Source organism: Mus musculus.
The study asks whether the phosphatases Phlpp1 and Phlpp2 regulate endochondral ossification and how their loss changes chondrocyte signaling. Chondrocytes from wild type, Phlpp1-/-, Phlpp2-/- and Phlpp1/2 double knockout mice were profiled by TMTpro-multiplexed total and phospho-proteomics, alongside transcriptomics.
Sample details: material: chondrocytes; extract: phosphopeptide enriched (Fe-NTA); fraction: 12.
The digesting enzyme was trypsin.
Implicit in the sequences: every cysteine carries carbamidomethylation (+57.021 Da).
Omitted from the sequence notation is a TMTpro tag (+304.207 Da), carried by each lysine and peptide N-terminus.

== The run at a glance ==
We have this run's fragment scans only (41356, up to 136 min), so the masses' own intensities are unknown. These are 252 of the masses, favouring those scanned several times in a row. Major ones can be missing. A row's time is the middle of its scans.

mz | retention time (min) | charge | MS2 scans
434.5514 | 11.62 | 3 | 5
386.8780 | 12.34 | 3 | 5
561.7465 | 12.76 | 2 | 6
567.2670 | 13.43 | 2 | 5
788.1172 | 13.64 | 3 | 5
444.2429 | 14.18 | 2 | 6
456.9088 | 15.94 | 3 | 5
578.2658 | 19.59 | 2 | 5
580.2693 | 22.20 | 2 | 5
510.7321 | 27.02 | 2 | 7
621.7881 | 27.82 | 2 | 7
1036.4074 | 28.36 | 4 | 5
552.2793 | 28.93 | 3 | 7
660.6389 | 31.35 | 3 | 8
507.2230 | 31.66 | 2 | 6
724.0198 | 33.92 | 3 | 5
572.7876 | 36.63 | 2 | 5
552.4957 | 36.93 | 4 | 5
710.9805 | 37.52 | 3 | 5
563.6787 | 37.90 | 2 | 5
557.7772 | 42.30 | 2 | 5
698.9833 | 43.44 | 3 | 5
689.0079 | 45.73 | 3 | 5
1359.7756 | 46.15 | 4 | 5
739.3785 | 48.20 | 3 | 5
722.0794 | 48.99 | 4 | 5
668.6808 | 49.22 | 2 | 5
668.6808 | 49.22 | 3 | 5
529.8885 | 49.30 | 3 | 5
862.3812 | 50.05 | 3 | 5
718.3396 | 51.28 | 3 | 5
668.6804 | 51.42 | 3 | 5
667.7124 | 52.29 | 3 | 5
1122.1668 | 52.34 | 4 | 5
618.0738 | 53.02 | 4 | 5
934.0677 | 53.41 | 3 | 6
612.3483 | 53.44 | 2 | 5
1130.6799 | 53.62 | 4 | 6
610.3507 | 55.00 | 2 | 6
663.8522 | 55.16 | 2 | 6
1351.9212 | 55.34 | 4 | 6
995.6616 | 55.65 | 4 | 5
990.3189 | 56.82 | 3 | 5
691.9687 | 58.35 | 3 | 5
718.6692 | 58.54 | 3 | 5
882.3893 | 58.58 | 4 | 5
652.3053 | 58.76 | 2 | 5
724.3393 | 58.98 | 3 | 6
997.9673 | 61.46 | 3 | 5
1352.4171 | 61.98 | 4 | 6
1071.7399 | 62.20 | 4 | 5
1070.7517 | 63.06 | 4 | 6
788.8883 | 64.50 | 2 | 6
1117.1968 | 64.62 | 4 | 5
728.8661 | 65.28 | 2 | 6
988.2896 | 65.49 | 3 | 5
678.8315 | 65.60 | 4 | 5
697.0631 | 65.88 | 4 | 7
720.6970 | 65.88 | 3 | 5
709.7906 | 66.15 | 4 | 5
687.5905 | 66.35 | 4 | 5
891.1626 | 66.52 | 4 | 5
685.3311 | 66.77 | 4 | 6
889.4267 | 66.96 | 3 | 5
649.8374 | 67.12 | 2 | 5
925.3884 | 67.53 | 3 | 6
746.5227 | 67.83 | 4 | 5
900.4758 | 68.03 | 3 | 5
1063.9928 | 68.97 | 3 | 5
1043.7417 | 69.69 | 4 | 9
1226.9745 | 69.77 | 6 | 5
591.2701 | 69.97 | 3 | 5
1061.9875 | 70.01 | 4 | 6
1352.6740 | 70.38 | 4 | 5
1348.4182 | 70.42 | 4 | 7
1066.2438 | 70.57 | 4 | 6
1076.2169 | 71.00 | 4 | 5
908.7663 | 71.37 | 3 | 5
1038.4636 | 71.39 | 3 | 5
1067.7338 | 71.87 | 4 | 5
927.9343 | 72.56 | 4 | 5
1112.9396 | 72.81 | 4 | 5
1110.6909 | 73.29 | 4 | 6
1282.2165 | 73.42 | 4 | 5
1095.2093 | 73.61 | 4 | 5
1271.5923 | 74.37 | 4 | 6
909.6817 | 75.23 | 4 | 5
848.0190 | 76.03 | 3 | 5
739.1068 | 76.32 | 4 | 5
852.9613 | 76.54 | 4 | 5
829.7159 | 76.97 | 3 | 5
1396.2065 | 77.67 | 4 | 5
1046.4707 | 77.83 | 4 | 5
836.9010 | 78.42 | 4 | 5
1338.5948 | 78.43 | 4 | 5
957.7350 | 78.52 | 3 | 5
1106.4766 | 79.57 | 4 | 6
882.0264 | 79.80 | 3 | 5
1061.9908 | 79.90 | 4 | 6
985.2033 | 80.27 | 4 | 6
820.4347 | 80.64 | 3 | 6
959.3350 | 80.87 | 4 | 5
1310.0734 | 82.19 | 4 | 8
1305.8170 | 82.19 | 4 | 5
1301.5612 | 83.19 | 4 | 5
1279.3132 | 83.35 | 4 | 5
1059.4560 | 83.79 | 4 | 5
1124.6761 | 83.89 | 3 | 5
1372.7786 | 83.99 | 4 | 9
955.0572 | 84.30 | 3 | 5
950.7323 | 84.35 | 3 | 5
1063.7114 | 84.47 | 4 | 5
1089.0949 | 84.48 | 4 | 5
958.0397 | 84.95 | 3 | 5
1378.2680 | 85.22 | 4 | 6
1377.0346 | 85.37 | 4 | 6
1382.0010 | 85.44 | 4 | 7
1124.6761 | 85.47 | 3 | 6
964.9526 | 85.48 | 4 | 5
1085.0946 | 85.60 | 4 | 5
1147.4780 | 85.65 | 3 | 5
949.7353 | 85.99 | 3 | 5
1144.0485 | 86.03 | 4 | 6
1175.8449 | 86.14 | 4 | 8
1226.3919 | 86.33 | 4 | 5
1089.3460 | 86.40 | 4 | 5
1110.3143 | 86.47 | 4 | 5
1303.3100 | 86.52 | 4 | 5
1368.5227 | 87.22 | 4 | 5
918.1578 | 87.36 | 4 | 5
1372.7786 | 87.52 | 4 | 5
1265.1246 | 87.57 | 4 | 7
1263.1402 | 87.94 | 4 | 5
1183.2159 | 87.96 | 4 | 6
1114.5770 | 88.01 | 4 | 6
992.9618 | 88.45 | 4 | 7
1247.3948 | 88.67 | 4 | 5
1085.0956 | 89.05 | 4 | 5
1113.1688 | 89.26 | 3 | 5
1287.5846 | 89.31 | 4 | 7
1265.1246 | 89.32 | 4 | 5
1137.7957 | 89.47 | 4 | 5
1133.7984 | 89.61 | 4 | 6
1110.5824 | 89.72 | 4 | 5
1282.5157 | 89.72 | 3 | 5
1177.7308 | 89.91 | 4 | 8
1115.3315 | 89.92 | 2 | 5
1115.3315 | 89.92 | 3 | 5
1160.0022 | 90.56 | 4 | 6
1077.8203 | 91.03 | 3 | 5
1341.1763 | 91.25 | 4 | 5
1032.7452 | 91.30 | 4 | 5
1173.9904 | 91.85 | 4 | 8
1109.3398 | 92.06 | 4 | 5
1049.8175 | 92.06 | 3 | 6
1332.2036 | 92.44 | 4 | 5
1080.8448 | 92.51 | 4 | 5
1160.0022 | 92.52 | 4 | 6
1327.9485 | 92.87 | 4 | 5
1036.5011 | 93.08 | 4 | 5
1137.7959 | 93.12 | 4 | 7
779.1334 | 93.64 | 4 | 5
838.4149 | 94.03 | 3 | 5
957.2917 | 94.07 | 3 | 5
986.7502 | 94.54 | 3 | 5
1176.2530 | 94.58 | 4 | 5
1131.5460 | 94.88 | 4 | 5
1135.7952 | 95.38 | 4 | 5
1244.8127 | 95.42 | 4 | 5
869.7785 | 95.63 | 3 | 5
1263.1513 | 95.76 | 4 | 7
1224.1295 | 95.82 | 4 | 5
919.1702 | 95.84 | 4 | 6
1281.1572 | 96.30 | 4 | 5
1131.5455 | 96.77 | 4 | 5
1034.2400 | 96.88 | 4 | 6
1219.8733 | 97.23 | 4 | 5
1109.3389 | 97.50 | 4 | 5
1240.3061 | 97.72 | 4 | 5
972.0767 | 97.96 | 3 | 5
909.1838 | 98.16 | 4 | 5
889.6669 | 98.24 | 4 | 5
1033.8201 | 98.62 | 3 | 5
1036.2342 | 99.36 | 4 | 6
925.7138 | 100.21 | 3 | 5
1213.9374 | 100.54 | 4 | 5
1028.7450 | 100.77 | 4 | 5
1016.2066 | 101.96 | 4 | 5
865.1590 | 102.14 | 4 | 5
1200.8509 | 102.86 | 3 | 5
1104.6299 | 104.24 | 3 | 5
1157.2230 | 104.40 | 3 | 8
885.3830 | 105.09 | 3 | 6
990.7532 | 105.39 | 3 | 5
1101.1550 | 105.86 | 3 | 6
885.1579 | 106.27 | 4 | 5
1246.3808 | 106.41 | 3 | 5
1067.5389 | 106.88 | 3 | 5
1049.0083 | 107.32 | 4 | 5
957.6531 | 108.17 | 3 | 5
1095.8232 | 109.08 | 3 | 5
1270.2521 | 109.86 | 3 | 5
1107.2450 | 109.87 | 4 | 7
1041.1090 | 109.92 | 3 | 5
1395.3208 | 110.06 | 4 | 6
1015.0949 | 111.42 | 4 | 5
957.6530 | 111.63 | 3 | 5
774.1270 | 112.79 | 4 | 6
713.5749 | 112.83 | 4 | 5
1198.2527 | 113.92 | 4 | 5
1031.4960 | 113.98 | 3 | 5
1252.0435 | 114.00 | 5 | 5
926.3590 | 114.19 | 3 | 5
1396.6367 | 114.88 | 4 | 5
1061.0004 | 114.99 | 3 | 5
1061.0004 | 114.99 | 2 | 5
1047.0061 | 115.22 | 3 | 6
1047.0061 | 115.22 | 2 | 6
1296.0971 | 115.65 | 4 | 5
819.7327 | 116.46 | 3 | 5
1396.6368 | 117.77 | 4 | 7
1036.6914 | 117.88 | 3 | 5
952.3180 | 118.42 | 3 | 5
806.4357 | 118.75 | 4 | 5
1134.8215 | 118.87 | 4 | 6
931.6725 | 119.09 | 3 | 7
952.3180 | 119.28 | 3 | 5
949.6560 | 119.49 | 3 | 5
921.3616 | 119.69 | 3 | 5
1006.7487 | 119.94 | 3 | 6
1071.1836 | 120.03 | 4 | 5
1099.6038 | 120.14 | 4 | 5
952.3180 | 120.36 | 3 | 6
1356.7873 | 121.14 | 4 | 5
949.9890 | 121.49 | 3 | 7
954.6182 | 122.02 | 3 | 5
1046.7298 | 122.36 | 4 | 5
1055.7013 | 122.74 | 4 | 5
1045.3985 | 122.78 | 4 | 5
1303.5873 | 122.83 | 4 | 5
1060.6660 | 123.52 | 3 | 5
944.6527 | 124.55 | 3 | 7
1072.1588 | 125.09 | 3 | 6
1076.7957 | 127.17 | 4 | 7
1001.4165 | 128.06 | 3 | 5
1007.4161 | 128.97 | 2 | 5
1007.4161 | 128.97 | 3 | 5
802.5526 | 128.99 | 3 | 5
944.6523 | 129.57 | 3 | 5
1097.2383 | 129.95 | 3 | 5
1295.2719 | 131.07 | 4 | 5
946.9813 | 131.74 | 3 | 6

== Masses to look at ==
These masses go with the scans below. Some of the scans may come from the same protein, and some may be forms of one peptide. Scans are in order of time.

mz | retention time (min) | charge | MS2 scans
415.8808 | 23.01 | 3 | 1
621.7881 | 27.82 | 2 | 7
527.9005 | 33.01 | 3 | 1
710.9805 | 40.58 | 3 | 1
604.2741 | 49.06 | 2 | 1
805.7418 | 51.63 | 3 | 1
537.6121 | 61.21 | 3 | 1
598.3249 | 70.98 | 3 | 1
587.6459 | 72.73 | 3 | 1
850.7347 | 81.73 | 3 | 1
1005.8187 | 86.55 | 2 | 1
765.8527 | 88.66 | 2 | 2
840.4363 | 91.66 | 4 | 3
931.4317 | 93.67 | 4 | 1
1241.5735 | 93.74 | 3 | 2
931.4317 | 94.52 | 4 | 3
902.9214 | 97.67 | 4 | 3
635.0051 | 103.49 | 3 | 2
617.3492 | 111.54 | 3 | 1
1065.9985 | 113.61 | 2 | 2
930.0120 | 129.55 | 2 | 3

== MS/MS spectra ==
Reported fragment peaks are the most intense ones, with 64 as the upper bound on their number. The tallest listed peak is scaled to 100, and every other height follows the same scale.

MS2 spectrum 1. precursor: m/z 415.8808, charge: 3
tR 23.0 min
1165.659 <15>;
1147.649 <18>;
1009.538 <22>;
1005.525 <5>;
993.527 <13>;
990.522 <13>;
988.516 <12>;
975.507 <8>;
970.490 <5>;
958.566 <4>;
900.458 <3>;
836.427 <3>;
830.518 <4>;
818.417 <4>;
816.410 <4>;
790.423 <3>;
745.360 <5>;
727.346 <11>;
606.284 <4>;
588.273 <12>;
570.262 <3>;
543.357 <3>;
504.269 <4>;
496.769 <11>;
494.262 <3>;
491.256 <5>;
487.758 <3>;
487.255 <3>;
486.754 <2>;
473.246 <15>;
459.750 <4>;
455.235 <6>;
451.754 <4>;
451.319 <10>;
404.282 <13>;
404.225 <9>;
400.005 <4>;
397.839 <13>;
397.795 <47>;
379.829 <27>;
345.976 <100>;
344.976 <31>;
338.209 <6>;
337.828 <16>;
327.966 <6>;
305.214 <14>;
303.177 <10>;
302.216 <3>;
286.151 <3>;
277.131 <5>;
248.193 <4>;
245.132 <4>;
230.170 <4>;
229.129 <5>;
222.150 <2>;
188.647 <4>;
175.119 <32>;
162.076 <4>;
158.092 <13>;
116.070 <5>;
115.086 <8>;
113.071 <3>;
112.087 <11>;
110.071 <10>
Peptide: VRDS[Phospho]TGAR [confident, 98%]
From: Vigilin (Hdlbp, Q8VDJ3)
Peak labels:
- 175.119: y1
- 473.246: y5-H3PO4
- 305.214: intact tag
- 404.282: b1
- 158.092: y1-NH3
- 588.273: y6-H3PO4
- 112.087: immonium R-NH3
- 303.177: y3
- 404.225: y4
- 338.209: b3++
- 229.129: y2-NH3
- 451.754: b6-H3PO4++
- 543.357: b2-NH3
- 286.151: y3-NH3

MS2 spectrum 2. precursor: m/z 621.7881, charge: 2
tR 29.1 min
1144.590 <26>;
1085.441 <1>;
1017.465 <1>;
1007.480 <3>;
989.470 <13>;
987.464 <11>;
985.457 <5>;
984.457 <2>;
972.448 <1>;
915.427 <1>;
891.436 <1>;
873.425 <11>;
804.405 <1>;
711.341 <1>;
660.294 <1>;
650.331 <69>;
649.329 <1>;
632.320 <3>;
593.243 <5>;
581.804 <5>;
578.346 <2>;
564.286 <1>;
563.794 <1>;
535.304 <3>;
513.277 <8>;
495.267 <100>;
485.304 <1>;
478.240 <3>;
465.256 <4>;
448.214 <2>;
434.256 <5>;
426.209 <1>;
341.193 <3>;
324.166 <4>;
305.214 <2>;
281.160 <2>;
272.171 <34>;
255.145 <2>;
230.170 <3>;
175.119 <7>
Peptide: ETDPGS[Phospho]PR [confident, 99%]
From: Vigilin (Hdlbp, Q8VDJ3)
Peak labels:
- 495.267: y5-H3PO4
- 650.331: b3
- 272.171: y2
- 873.425: b6-H3PO4
- 175.119: y1
- 434.256: b1
- 593.243: y5
- 341.193: y3-H3PO4
- 535.304: b2
- 632.320: b3-H2O
- 255.145: y2-NH3
- 305.214: intact tag
- 804.405: b5
- 711.341: y7-H3PO4

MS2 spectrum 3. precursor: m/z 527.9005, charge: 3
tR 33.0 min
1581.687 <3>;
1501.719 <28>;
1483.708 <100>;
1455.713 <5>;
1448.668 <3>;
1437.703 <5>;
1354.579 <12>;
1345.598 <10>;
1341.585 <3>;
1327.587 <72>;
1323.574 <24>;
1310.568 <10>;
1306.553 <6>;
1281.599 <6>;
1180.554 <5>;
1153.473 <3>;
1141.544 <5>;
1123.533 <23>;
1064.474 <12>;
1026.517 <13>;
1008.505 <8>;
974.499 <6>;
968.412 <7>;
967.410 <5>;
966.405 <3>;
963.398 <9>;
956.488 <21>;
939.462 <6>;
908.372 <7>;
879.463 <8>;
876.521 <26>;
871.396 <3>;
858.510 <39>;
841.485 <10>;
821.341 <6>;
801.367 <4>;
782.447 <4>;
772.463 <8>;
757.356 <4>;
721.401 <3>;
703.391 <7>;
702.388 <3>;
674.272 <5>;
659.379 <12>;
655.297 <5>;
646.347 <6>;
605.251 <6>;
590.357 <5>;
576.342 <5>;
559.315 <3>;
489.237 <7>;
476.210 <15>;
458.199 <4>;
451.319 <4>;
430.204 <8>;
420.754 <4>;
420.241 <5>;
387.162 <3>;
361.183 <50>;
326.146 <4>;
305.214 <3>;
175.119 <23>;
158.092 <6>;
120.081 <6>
Peptide: DRSFS[Phospho]EN[Deamidated]GER [leaning, 70%]
From: mRNA decay activator protein ZFP36L2 (Zfp36l2, P23949), if the peptide is right
Peak labels:
- 361.183: y3
- 175.119: y1
- 1123.533: b7-H3PO4
- 476.210: y4
- 1064.474: y9-H3PO4
- 879.463: b5-H3PO4
- 1008.505: b6-H3PO4
- 908.372: y8-H3PO4
- 646.347: b3-NH3
- 120.081: immonium F
- 821.341: y7-H3PO4
- 158.092: y1-NH3
- 605.251: y5
- 655.297: b9-H3PO4++
- 576.342: b2
- 1180.554: b8-H3PO4
- 420.241: b1
- 674.272: y6-H3PO4
- 458.199: y4-H2O
- 559.315: b2-NH3
- 1581.687: parent
- 305.214: intact tag

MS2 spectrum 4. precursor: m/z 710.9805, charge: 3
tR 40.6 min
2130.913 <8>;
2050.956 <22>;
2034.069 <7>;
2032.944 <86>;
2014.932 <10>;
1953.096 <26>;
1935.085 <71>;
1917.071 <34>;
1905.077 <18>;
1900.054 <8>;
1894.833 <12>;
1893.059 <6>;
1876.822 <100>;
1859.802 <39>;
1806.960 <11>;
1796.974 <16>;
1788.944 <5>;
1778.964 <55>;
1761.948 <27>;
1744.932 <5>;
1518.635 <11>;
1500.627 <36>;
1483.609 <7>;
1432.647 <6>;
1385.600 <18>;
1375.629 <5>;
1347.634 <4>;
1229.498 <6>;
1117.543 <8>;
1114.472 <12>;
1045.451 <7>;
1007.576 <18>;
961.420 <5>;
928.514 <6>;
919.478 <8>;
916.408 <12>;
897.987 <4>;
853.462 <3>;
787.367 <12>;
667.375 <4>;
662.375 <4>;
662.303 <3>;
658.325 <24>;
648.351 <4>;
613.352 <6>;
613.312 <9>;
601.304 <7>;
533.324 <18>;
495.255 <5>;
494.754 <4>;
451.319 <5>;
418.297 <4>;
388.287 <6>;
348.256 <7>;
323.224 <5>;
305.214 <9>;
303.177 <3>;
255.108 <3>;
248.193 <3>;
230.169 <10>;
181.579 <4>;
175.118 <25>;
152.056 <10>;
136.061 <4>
Peptide: IDDRDS[Phospho]EEEGPSNQR [confident, 99%]
From: ATP-dependent RNA helicase DDX54 (Ddx54, Q8K4L0)
Peak labels:
- 1500.627: y13-H3PO4
- 175.118: y1
- 658.325: y6
- 1385.600: y12-H3PO4
- 533.324: b2
- 916.408: y8
- 1114.472: y10-H3PO4
- 787.367: y7
- 305.214: intact tag
- 919.478: b5
- 2130.913: parent
- 1117.543: b7-H3PO4
- 601.304: y5
- 1045.451: y9
- 1229.498: y11-H3PO4
- 1432.647: b10-H3PO4
- 1375.629: b9-H3PO4
- 495.255: b6-H3PO4++ isotope
- 418.297: b1
- 494.754: b6-H3PO4++
- 648.351: b3
- 303.177: y2

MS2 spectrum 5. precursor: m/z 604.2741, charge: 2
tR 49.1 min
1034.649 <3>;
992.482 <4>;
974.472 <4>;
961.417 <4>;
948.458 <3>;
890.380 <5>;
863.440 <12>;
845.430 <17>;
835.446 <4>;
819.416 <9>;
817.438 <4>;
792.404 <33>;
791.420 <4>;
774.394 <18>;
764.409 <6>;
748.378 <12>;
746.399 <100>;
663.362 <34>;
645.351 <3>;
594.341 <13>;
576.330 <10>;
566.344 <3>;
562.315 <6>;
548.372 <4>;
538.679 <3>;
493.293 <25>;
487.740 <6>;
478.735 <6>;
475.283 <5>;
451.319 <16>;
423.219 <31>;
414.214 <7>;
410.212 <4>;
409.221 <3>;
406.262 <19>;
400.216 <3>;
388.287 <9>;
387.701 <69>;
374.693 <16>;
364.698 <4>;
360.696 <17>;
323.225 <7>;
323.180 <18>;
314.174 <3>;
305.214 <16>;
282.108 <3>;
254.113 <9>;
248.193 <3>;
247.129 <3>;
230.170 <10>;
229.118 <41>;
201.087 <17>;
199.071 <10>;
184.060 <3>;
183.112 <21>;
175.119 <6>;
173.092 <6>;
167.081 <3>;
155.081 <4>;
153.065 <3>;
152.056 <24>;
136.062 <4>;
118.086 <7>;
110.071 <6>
Peptide: TSTS[Phospho]EAEV [confident, 98%]
From: Trimethylguanosine synthase (Tgs1, Q923W1)
Peak labels:
- 229.118: y2-H2O
- 663.362: b4-H3PO4
- 792.404: b5-H3PO4
- 493.293: b2
- 406.262: b1
- 305.214: intact tag
- 594.341: b3
- 863.440: b6-H3PO4
- 576.330: b3-H2O
- 118.086: y1
- 475.283: b2-H2O
- 890.380: b5
- 992.482: b7-H3PO4
- 961.417: b6
- 566.344: a3
- 247.129: y2

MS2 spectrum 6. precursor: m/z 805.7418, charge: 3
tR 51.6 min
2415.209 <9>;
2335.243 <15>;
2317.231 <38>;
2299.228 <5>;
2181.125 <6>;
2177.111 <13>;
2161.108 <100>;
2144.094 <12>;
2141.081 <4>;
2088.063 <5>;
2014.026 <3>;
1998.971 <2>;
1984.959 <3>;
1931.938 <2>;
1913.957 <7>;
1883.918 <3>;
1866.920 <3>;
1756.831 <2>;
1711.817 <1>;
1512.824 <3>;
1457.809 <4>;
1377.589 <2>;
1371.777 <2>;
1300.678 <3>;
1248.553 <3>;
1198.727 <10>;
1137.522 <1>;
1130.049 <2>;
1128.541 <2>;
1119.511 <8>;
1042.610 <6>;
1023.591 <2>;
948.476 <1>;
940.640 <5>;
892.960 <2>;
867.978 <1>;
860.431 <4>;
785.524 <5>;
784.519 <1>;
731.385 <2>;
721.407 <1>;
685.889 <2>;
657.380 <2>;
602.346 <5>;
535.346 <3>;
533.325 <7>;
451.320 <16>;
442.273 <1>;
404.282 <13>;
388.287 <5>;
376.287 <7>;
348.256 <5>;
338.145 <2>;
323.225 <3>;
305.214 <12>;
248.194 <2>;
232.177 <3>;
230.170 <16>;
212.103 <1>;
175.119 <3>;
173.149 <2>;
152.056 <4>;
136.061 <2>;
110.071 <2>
Peptide: VES[Phospho]EESGDEEGKK [confident, 99%]
From: Protein phosphatase 1 regulatory subunit 7 (Ppp1r7, Q3UM45)
Peak labels:
- 451.320: y1
- 404.282: b1
- 305.214: intact tag
- 1198.727: y5
- 2415.209: parent
- 1119.511: b8-H3PO4
- 376.287: a1
- 533.325: b2
- 1913.957: y12-H3PO4
- 940.640: y3
- 602.346: b3-H3PO4
- 860.431: b5-H3PO4
- 1457.809: y8
- 535.346: y4++
- 1866.920: b12-H3PO4
- 1248.553: b9-H3PO4
- 731.385: b4-H3PO4
- 892.960: y11-H3PO4++
- 1377.589: b10-H3PO4
- 685.889: y7++
- 657.380: y6++

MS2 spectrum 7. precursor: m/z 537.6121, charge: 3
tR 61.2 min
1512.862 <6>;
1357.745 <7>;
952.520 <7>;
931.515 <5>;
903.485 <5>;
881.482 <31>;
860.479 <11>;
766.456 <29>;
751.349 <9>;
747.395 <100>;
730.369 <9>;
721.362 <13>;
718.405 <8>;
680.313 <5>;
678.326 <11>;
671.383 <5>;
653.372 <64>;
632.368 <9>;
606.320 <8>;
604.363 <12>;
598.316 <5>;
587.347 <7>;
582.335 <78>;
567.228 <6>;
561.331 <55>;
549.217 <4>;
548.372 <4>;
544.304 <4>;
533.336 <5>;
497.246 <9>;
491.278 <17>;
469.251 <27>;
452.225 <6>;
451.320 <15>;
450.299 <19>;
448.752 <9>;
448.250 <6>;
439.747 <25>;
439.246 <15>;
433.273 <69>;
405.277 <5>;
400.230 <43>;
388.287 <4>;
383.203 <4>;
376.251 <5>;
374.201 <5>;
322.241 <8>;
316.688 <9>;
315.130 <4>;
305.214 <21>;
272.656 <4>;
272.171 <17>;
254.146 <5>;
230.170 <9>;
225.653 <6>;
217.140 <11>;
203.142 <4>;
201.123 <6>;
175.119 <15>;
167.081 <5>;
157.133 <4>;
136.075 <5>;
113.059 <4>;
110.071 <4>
Peptide: QQADLALS[Phospho]PQR [confident, 99%]
From: Neuron navigator 1 (Nav1, A0A589P973)
Peak labels:
- 747.395: b4
- 582.335: y5-H3PO4
- 433.273: b1
- 653.372: y6-H3PO4
- 561.331: b2
- 400.230: y3
- 881.482: y8-H3PO4
- 766.456: y7-H3PO4
- 469.251: y4-H3PO4
- 305.214: intact tag
- 175.119: y1
- 860.479: b5
- 632.368: b3
- 730.369: b4-NH3
- 751.349: y6
- 952.520: y9-H3PO4
- 567.228: y4
- 931.515: b6
- 533.336: a2
- 405.277: a1
- 680.313: y5
- 383.203: y3-NH3
- 549.217: y4-H2O
- 544.304: b2-NH3
- 315.130: int. QAD

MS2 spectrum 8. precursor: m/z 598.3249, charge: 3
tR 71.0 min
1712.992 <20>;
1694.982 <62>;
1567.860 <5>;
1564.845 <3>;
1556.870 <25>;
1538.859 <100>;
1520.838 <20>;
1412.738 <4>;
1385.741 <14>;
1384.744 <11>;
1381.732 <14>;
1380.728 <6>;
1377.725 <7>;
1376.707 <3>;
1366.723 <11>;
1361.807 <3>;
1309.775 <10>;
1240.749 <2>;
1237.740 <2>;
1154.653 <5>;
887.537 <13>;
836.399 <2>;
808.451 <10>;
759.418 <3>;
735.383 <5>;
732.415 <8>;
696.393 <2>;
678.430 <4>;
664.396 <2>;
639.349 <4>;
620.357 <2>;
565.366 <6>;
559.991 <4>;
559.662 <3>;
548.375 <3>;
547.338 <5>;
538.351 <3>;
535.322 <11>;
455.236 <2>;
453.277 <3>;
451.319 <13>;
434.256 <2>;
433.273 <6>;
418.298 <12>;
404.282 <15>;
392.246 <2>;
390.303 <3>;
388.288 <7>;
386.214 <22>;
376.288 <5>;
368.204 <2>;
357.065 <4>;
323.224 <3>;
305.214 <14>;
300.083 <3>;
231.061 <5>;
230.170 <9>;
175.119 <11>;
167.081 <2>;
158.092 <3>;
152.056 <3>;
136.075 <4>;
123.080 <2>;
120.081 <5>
Peptide: LFQDKS[Phospho]PNR [confident, 99%]
From: Probable ATP-dependent RNA helicase DHX40 (Dhx40, Q6PE54)
Peak labels:
- 386.214: y3
- 305.214: intact tag
- 887.537: y5-H3PO4
- 418.298: b1
- 175.119: y1
- 1309.775: b6-H3PO4
- 808.451: b4
- 565.366: b2
- 120.081: immonium F
- 639.349: y8-H3PO4++
- 390.303: a1
- 158.092: y1-NH3
- 368.204: y3-H2O
- 455.236: y4-H3PO4
- 1240.749: b5

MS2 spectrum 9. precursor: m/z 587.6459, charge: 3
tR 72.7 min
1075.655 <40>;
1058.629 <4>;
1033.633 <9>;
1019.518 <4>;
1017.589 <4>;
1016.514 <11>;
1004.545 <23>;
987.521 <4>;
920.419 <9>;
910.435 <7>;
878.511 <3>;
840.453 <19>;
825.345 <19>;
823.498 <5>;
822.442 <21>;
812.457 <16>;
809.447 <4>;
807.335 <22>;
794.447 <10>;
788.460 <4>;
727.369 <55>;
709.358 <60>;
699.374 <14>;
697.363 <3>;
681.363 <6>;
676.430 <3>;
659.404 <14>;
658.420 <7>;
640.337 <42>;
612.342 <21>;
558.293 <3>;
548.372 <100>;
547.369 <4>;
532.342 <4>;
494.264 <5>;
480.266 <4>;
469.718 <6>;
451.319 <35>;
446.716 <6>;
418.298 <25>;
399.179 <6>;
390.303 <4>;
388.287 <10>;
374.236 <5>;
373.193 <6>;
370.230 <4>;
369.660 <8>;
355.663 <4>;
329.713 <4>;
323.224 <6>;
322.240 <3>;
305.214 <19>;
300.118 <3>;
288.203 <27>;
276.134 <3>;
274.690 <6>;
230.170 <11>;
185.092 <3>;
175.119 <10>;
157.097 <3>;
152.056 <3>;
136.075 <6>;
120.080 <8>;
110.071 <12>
Peptide: S[Phospho]EHSLFQPK [confident, 99%]
From: Neuron navigator 1 (Nav1, A0A589P973)
Peak labels:
- 548.372: y2
- 727.369: b4-H3PO4
- 640.337: b3-H3PO4
- 451.319: y1
- 807.335: b4-H2O
- 840.453: b5-H3PO4
- 825.345: b4
- 305.214: intact tag
- 659.404: y3-NH3
- 110.071: immonium H
- 920.419: b5-H2O
- 120.080: immonium F
- 369.660: b3++
- 658.420: y3-H2O
- 274.690: y2++
- 469.718: b5++
- 494.264: b6-H3PO4++
- 823.498: y4
- 987.521: b6-H3PO4
- 558.293: b7-H3PO4++
- 276.134: int. FQ
- 676.430: y3

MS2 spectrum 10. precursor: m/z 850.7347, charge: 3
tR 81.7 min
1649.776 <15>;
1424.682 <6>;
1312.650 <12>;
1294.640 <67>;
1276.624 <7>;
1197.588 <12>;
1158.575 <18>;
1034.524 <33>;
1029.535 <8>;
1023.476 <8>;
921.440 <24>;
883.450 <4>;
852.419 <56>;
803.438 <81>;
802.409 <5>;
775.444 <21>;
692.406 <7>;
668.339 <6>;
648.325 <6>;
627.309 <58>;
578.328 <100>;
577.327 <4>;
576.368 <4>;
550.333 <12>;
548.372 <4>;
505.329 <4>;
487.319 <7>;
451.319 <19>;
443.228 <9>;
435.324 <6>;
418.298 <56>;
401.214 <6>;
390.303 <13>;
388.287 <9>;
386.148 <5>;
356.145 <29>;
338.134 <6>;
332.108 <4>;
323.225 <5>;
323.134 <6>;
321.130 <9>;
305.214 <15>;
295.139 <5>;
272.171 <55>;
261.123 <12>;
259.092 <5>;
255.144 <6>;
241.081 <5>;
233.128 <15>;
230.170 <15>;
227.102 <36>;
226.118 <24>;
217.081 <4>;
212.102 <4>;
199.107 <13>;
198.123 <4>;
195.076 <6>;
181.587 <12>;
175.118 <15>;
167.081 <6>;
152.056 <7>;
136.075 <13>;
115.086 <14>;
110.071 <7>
Peptide: LCPQPEEPYLS[Phospho]PQPEEPR [confident, 99%]
From: Histone-lysine N-methyltransferase 2D (Kmt2d, Q6PDK2)
Peak labels:
- 578.328: b2
- 803.438: b4
- 1294.640: y11-H3PO4
- 627.309: y5
- 852.419: y7
- 418.298: b1
- 272.171: y2
- 227.102: int. PE
- 1034.524: y9-H3PO4
- 356.145: int. PEE
- 226.118: int. PQ
- 921.440: y8-H3PO4
- 775.444: a4
- 1158.575: b7
- 1649.776: y14-H3PO4
- 305.214: intact tag
- 233.128: int. PY-CO
- 175.118: y1
- 136.075: immonium Y
- 199.107: int. PE-CO
- 390.303: a1
- 550.333: a2
- 261.123: int. PY
- 1197.588: y10-H3PO4
- 1029.535: b6
- 338.134: int. PEE-H2O
- 401.214: y3
- 255.144: y2-NH3
- 241.081: int. EE-H2O
- 386.148: int. CPQ
- 259.092: int. EE
- 198.123: int. PQ-CO

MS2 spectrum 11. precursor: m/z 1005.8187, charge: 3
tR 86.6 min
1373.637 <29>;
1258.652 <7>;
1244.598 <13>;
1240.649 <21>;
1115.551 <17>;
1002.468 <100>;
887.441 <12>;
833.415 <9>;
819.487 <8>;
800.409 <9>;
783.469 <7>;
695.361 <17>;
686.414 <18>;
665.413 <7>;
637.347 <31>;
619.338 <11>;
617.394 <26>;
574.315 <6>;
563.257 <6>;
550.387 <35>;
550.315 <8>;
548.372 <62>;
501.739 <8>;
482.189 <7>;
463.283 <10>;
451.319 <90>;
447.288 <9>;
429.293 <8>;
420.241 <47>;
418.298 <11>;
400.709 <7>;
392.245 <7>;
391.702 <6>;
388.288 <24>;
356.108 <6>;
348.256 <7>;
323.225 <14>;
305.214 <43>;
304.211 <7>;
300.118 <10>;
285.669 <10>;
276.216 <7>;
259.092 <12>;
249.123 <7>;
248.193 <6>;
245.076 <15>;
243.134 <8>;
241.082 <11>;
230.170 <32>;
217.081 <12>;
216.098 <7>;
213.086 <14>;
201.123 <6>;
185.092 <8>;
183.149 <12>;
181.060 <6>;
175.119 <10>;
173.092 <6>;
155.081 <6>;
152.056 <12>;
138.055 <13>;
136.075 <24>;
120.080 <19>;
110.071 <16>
Peptide: SASSYSDIEEIATPDS[Phospho]SAPSSPK selected as M+1 [doubtful, 30%] or SASSYSDIEEIATPDSSAPSS[Phospho]PK selected as M+1 [doubtful, 30%] or SASSYSDIEEIATPDSS[Phospho]APSSPK selected as M+1 [doubtful, 20%] or SASSYSDIEEIAT[Phospho]PDSSAPSSPK selected as M+1 [doubtful, 20%]
The fragments leave the site open.
From: Neuron navigator 1 (Nav1, A0A589P973)
Peak labels, assuming the first:
- 1002.468: b7
- 451.319: y1
- 548.372: y2
- 305.214: intact tag
- 637.347: b4
- 1373.637: b10
- 617.394: y3-H2O
- 136.075: immonium Y
- 1115.551: b8
- 213.086: int. PD
- 1244.598: b9
- 887.441: b6
- 259.092: int. EE
- 619.338: b4-H2O
- 241.082: int. EE-H2O
- 463.283: b2
- 800.409: b5
- 243.134: int. IE
- 819.487: y5
- 550.315: b3
- 185.092: int. PS
- 392.245: b1
- 1258.652: y10-H3PO4
- 173.092: int. AT
- 155.081: int. AT-H2O

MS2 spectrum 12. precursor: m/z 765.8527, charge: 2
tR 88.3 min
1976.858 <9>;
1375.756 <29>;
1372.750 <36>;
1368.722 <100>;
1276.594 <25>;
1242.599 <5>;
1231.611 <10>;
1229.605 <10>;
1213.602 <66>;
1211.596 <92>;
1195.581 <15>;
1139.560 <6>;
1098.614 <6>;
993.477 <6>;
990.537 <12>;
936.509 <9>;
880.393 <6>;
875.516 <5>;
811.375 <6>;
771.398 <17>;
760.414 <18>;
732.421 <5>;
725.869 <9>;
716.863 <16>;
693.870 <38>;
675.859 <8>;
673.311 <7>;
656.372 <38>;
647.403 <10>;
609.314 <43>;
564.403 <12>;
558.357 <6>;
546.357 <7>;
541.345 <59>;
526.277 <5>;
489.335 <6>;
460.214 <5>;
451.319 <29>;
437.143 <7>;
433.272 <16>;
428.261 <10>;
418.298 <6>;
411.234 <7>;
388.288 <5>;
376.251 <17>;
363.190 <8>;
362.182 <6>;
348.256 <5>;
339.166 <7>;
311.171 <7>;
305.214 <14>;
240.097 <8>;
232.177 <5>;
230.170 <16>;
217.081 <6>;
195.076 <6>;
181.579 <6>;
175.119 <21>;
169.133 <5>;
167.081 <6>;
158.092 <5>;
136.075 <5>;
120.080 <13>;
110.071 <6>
Peptide: AIS[Phospho]SDM[Oxidation]FFGR [leaning, 70%] or AISS[Phospho]DM[Oxidation]FFGR [doubtful, 15%]
The fragments leave the site open.
From: ADP-ribosylation factor GTPase-activating protein 2 (Arfgap2, Q99K28)
Peak labels, assuming the first:
- 609.314: y5-CH4SO
- 175.119: y1
- 760.414: b5-H3PO4
- 376.251: b1
- 716.863: parent-H3PO4++
- 305.214: intact tag
- 120.080: immonium F
- 673.311: y5
- 558.357: b3-H3PO4
- 362.182: y3-NH3
- 489.335: b2
- 811.375: y7-CH4SO
- 158.092: y1-NH3
- 526.277: y4
- 348.256: a1

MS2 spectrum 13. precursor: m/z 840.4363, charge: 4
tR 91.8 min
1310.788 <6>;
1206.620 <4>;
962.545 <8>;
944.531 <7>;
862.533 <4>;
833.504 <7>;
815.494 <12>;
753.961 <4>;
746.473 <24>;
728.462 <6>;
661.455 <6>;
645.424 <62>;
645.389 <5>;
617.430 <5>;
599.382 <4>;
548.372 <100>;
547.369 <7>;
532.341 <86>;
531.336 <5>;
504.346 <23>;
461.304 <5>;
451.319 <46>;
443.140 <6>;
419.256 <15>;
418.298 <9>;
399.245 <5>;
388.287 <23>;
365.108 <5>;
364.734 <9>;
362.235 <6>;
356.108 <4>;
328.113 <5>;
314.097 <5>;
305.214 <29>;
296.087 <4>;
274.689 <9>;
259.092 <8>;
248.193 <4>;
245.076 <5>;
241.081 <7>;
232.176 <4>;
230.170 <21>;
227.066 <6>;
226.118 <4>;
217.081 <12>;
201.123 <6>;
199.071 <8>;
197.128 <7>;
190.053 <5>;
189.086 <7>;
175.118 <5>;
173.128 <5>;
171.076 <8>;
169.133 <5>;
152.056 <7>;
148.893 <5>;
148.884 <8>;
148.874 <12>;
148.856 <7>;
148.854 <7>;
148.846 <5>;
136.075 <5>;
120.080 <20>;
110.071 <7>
Peptide: GGLLTSEEDSGFSTS[Phospho]PKDNSLPK [tentative, 55%] or GGLLTSEEDSGFS[Phospho]TSPKDNSLPK [doubtful, 15%] or GGLLTSEEDS[Phospho]GFSTSPKDNSLPK [doubtful, 15%] or GGLLTSEEDSGFST[Phospho]SPKDNSLPK [doubtful, 10%]
The fragments leave the site open.
From: Zinc finger protein 148 (Znf148, Q61624)
Peak labels, assuming the first:
- 548.372: y2
- 532.341: b3
- 645.424: b4
- 451.319: y1
- 305.214: intact tag
- 746.473: b5
- 504.346: a3
- 120.080: immonium F
- 419.256: b2
- 217.081: int. SE
- 815.494: b6-H2O
- 274.689: y2++
- 962.545: b7
- 171.076: int. TS-H2O
- 199.071: int. SE-H2O
- 259.092: int. EE
- 833.504: b6
- 189.086: int. TS
- 241.081: int. EE-H2O
- 944.531: b7-H2O
- 728.462: b5-H2O
- 227.066: int. ED-H2O
- 362.235: b1
- 661.455: y3
- 201.123: int. SL
- 617.430: a4
- 245.076: int. ED
- 645.389: int. PKD
- 173.128: int. SL-CO
- 1206.620: b9
- 862.533: y5
- 753.961: y8++

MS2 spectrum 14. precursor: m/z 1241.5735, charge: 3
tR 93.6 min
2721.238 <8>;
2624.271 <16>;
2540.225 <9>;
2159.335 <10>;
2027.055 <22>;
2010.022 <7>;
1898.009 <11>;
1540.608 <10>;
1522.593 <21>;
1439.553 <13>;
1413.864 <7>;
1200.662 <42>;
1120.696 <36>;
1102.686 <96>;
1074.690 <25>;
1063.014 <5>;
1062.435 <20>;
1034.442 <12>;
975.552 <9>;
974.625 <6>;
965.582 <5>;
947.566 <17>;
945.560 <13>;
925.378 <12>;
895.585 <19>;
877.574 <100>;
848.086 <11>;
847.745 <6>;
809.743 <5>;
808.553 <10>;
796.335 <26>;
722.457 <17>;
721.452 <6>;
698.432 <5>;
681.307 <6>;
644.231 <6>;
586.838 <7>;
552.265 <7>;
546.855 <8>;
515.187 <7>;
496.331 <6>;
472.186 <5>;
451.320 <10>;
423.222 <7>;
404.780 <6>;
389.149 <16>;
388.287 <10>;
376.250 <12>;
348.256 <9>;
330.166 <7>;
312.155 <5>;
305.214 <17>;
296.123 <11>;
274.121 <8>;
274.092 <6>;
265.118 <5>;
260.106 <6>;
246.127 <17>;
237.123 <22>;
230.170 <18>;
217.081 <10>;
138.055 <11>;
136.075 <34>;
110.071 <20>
Peptide: AKS[Phospho]PQPPVEEEDEHFDDTVVCLDTYN [fairly confident, 90%]
From: Heterogeneous nuclear ribonucleoprotein U (Hnrnpu, Q8VEK3)
Peak labels:
- 877.574: b3-H3PO4
- 1102.686: b5-H3PO4
- 1200.662: b5
- 136.075: immonium Y
- 2027.055: b13-H3PO4
- 237.123: int. TY-CO
- 110.071: immonium H
- 246.127: int. CL-CO
- 305.214: intact tag
- 389.149: int. CLD
- 376.250: b1
- 1898.009: b12-H3PO4
- 296.123: y2
- 808.553: b2
- 217.081: int. DT
- 975.552: b3
- 348.256: a1
- 274.121: int. CL
- 552.265: int. PPVEE
- 423.222: int. PPVE
- 515.187: int. HFDD
- 330.166: int. LDT
- 681.307: int. PPVEEE
- 974.625: b4-H3PO4
- 260.106: int. VC
- 404.780: b2++
- 312.155: int. LDT-H2O
- 265.118: int. TY
- 1063.014: b13++
- 698.432: b8-H3PO4++

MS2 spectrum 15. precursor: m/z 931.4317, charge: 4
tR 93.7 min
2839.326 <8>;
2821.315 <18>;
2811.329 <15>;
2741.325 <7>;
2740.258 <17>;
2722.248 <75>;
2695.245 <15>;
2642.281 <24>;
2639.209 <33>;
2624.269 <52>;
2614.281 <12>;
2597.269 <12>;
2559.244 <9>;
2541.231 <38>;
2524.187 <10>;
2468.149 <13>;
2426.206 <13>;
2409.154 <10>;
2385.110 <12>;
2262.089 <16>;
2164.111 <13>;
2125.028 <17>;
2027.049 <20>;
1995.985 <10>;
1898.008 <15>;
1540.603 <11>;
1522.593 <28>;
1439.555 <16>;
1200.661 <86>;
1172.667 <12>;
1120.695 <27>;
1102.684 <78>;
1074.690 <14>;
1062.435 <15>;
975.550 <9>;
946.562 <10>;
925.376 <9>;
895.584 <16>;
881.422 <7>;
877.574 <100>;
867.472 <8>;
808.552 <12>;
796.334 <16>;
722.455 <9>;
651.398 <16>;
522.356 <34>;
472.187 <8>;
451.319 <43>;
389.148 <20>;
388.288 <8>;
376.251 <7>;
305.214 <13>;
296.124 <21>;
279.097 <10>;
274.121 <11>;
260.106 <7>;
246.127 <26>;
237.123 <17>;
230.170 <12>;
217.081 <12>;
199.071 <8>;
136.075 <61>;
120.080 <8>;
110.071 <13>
The same neutral mass as scan 14, in a different charge state and at about the same time. Recurring here: scan 14's b1, b2, b3, b5 and y2.
Peptide: AKS[Phospho]PQPPVEEEDEHFDDTVVCLDTYN [confident, 99%]
From: Heterogeneous nuclear ribonucleoprotein U (Hnrnpu, Q8VEK3)
Peak labels:
- 877.574: b3-H3PO4
- 1200.661: b5
- 1102.684: b5-H3PO4
- 2722.248: b18-H2O
- 136.075: immonium Y
- 2541.231: b17-H3PO4
- 2639.209: b17
- 246.127: int. CL-CO
- 2642.281: b18-H3PO4
- 296.124: y2
- 389.148: int. CLD
- 2027.049: b13-H3PO4
- 2821.315: b19-H2O
- 2740.258: b18
- 2125.028: b13
- 2262.089: b14
- 1898.008: b12-H3PO4
- 2811.329: a19
- 305.214: intact tag
- 2426.206: b16-H3PO4
- 2164.111: b14-H3PO4
- 110.071: immonium H
- 217.081: int. DT
- 1172.667: a5
- 808.552: b2
- 274.121: int. CL
- 2524.187: b16
- 279.097: y2-NH3
- 1995.985: b12
- 2409.154: b15
- 975.550: b3
- 2839.326: b19
- 120.080: immonium F
- 199.071: int. DT-H2O
- 376.251: b1
- 260.106: int. VC

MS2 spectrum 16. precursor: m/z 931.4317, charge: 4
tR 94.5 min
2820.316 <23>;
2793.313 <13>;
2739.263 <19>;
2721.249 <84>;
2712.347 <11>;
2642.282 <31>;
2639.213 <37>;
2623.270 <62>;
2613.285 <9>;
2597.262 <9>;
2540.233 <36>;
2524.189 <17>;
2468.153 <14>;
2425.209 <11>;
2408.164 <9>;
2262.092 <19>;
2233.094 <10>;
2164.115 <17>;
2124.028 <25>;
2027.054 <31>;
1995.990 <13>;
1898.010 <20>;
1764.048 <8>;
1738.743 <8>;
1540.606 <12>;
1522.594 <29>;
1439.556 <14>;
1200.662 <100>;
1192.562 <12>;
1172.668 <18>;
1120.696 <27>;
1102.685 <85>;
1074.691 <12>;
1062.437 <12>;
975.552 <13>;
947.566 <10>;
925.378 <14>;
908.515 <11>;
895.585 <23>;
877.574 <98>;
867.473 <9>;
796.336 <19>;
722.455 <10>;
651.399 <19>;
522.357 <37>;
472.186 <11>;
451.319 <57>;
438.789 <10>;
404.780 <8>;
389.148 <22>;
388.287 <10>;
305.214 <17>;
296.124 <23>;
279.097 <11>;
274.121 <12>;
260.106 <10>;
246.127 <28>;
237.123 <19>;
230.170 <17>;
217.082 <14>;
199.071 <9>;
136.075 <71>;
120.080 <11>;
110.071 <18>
The same precursor as scan 15. Shared peaks include that scan's b3, b5, b12, b14, b16, b17 and y2.
Peptide: AKS[Phospho]PQPPVEEEDEHFDDTVVCLDTYN [fairly confident, 90%]
From: Heterogeneous nuclear ribonucleoprotein U (Hnrnpu, Q8VEK3)
Peak labels:
- 1200.662: b5
- 877.574: b3-H3PO4
- 1102.685: b5-H3PO4
- 136.075: immonium Y
- 2639.213: b17
- 2642.282: b18-H3PO4
- 2027.054: b13-H3PO4
- 246.127: int. CL-CO
- 296.124: y2
- 389.148: int. CLD
- 1898.010: b12-H3PO4
- 2262.092: b14
- 110.071: immonium H
- 1172.668: a5
- 2164.115: b14-H3PO4
- 305.214: intact tag
- 2524.189: b16
- 217.082: int. DT
- 975.552: b3
- 1995.990: b12
- 274.121: int. CL
- 279.097: y2-NH3
- 120.080: immonium F
- 260.106: int. VC
- 199.071: int. DT-H2O
- 404.780: b2++

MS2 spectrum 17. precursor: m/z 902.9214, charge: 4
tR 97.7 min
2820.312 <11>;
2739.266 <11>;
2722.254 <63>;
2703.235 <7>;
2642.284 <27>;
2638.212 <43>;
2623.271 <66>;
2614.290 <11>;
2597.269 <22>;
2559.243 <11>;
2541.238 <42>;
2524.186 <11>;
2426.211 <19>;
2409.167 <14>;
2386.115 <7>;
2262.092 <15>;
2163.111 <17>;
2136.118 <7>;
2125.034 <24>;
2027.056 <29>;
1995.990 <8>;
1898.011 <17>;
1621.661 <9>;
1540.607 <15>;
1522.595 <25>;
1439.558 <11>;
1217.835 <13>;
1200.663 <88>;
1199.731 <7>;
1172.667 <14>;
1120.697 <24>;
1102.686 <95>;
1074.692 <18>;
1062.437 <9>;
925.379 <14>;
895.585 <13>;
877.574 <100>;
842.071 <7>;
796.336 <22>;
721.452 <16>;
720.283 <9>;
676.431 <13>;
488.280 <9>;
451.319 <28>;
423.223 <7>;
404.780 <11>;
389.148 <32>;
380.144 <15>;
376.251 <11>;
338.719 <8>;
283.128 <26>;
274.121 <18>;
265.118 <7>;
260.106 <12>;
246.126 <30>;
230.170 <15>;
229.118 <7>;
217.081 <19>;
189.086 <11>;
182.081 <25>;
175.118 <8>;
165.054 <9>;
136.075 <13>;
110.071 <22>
Compared with scan 15, the neutral mass is about 114.04 Da lighter. Recurring here: that scan's b1, b5, b12, b13, b14, b15 and b16. Moved by the same mass: that scan's y2 to 182.081 (y1 here).
Peptide: AKS[Phospho]PQPPVEEEDEHFDDTVVCLDTY [confident, 99%]
From: Heterogeneous nuclear ribonucleoprotein U (Hnrnpu, Q8VEK3)
Peak labels:
- 877.574: b3-H3PO4
- 1102.686: b5-H3PO4
- 1200.663: b5
- 2722.254: b18-H2O
- 2541.238: b17-H3PO4
- 389.148: int. CLD
- 246.126: int. CL-CO
- 2027.056: b13-H3PO4
- 2642.284: b18-H3PO4
- 283.128: y2
- 182.081: y1
- 2125.034: b13
- 110.071: immonium H
- 217.081: int. DT
- 2426.211: b16-H3PO4
- 274.121: int. CL
- 1898.011: b12-H3PO4
- 2262.092: b14
- 380.144: y3-H2O
- 1172.667: a5
- 2409.167: b15
- 136.075: immonium Y
- 260.106: int. VC
- 376.251: b1
- 189.086: int. DT-CO
- 404.780: b2++
- 2524.186: b16
- 488.280: b3++
- 1995.990: b12
- 265.118: y2-H2O
- 842.071: b16+++
- 1199.731: b6-H3PO4
- 229.118: int. VE
- 423.223: int. PPVE

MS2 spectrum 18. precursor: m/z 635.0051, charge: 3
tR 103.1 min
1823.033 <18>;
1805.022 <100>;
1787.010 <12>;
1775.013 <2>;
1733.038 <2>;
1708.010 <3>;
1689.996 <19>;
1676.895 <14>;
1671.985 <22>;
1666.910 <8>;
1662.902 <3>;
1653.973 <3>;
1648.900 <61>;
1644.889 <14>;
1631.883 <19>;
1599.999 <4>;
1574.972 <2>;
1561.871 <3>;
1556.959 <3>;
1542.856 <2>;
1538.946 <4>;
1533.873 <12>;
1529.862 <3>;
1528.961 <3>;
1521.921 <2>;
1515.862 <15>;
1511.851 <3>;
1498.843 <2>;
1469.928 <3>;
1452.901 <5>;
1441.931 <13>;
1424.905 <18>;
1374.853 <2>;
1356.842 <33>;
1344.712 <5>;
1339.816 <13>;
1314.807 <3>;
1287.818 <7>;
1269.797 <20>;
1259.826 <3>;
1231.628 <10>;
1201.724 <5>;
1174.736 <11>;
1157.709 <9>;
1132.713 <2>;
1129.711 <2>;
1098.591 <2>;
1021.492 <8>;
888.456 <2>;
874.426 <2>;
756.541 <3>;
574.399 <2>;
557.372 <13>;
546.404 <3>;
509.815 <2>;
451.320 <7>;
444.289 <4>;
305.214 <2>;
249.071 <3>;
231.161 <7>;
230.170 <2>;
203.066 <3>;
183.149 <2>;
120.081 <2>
Peptide: RLPIFSRLSIS[Phospho]DD [tentative, 55%] or RLPIFSRLS[Phospho]ISDD [tentative, 45%]
The fragments leave the site open.
From: mRNA decay activator protein ZFP36L2 (Zfp36l2, P23949) (or a close relative)
Peak labels, assuming the first:
- 1356.842: b9-H2O
- 1671.985: b12-H3PO4
- 557.372: b2-NH3
- 1174.736: b7
- 1231.628: y11-H3PO4
- 1157.709: b7-NH3
- 1021.492: y9-H3PO4
- 1287.818: b8
- 231.161: b1++
- 1344.712: y12-H3PO4
- 249.071: y2
- 546.404: a2
- 1259.826: a8
- 1556.959: b11-H3PO4
- 1469.928: b10-H2O
- 874.426: y8-H3PO4
- 1374.853: b9
- 120.081: immonium F
- 305.214: intact tag
- 574.399: b2

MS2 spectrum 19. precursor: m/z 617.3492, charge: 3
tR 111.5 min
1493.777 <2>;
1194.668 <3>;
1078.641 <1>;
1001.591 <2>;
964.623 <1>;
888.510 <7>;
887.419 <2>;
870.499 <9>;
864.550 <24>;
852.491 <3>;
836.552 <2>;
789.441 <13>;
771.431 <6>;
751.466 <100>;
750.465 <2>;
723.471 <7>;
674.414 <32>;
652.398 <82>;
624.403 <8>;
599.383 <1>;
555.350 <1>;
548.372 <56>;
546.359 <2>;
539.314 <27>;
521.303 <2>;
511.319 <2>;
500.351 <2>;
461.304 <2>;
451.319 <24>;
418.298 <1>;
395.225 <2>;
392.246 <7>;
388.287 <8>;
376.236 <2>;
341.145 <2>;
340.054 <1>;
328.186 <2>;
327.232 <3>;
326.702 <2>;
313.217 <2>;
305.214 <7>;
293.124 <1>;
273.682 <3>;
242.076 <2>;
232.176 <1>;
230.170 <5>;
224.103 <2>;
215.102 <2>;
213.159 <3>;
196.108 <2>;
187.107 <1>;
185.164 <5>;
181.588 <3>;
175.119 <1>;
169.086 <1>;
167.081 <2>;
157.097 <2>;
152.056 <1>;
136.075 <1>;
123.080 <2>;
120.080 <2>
Peptide: SFLVIVDGS[Phospho]PK [confident, 99%]
From: GDNF-inducible zinc finger protein 1 (Gzf1, Q4VBD9)
Peak labels:
- 751.466: b4
- 652.398: b3
- 548.372: y2
- 674.414: y4-H3PO4
- 539.314: b2
- 451.319: y1
- 864.550: b5
- 789.441: y5-H3PO4
- 624.403: a3
- 392.246: b1
- 723.471: a4
- 888.510: y6-H3PO4
- 305.214: intact tag
- 185.164: int. LV-CO
- 213.159: int. LV
- 1001.591: y7-H3PO4
- 836.552: a5
- 511.319: a2
- 887.419: y5
- 395.225: y5-H3PO4++
- 215.102: int. VD
- 521.303: b2-H2O
- 120.080: immonium F
- 328.186: int. IVD
- 1078.641: b7
- 340.054: int. DGS[Phospho]
- 187.107: int. VD-CO

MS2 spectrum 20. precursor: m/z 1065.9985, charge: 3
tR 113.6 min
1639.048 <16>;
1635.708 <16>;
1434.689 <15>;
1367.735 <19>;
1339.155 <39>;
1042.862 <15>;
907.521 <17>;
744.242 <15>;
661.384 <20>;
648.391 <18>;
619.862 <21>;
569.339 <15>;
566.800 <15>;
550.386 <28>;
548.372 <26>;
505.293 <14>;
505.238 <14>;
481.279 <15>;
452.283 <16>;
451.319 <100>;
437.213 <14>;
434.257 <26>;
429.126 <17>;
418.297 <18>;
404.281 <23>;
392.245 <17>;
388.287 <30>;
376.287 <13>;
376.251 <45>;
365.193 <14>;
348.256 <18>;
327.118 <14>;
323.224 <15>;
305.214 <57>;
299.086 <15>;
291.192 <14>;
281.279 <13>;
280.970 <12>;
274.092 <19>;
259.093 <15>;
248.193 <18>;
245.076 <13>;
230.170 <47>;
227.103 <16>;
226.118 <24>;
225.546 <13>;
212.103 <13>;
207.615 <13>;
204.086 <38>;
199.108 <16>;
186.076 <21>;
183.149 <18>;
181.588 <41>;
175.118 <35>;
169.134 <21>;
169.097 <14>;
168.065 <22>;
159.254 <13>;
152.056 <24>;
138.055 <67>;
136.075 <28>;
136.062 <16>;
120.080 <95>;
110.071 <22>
Peptide: not identified

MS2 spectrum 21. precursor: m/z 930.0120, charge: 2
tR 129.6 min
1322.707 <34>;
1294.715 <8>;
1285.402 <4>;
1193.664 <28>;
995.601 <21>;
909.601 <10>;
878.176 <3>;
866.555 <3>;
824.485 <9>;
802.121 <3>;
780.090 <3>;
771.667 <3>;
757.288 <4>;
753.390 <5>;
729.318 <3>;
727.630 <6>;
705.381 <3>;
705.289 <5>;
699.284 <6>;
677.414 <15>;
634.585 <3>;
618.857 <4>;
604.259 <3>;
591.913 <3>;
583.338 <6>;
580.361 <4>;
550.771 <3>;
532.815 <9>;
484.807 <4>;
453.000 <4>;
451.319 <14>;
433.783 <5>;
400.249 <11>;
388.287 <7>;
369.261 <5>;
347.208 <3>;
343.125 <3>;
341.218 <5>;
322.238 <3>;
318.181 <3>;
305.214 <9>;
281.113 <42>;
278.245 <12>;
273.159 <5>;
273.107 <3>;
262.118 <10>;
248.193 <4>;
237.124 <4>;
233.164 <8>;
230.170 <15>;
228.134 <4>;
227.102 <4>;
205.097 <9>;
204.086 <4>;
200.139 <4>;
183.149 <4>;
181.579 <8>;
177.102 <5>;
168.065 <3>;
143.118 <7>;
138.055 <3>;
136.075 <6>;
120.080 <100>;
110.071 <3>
Peptide: unknown

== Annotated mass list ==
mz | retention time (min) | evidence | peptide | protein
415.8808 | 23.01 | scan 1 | VRDS[Phospho]TGAR | Hdlbp
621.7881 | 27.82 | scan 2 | ETDPGS[Phospho]PR | Hdlbp
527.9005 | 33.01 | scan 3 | DRSFS[Phospho]EN[Deamidated]GER (uncertain) | Zfp36l2, if the peptide is right
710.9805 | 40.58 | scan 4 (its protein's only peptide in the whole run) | IDDRDS[Phospho]EEEGPSNQR | Ddx54 (rests on one peptide)
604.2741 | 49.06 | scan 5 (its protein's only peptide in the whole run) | TSTS[Phospho]EAEV | Tgs1 (rests on one peptide)
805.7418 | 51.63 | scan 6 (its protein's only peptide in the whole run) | VES[Phospho]EESGDEEGKK | Ppp1r7 (rests on one peptide)
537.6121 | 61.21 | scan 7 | QQADLALS[Phospho]PQR | Nav1
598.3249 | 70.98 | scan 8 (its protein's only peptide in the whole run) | LFQDKS[Phospho]PNR | Dhx40 (rests on one peptide)
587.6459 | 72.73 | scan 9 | S[Phospho]EHSLFQPK | Nav1
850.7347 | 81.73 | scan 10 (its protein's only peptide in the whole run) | LCPQPEEPYLS[Phospho]PQPEEPR | Kmt2d (rests on one peptide)
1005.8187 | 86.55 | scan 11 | SASSYSDIEEIATPDS[Phospho]SAPSSPK selected as M+1 (site uncertain) | Nav1
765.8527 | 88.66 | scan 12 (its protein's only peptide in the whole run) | AIS[Phospho]SDM[Oxidation]FFGR (site uncertain) | Arfgap2 (rests on one peptide)
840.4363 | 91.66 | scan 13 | GGLLTSEEDSGFSTS[Phospho]PKDNSLPK (site uncertain) | Znf148
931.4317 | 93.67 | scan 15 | AKS[Phospho]PQPPVEEEDEHFDDTVVCLDTYN | Hnrnpu
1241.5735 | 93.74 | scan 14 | AKS[Phospho]PQPPVEEEDEHFDDTVVCLDTYN | Hnrnpu
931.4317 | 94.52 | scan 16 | AKS[Phospho]PQPPVEEEDEHFDDTVVCLDTYN | Hnrnpu
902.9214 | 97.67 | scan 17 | AKS[Phospho]PQPPVEEEDEHFDDTVVCLDTY | Hnrnpu
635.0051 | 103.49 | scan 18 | RLPIFSRLSIS[Phospho]DD (site uncertain) | Zfp36l2 (or a close relative)
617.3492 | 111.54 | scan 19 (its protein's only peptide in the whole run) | SFLVIVDGS[Phospho]PK | Gzf1 (rests on one peptide)
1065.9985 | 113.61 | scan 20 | unassigned | -
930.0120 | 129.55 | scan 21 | unassigned | -

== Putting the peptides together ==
- Scans 1 and 2: 2 peptides of Vigilin (Hdlbp, Q8VDJ3). These scans cover residues 753-760 and 939-946 of its 1268 residues.
- Scans 7, 9 and 11: 3 peptides of Neuron navigator 1 (Nav1, A0A589P973). These scans cover residues 43-53, 428-436 and 1454-1476 of its 2098 residues.
- Scans 14, 15, 16 and 17: 2 peptides of Heterogeneous nuclear ribonucleoprotein U (Hnrnpu, Q8VEK3). These scans cover residues 245-270 of its 800 residues.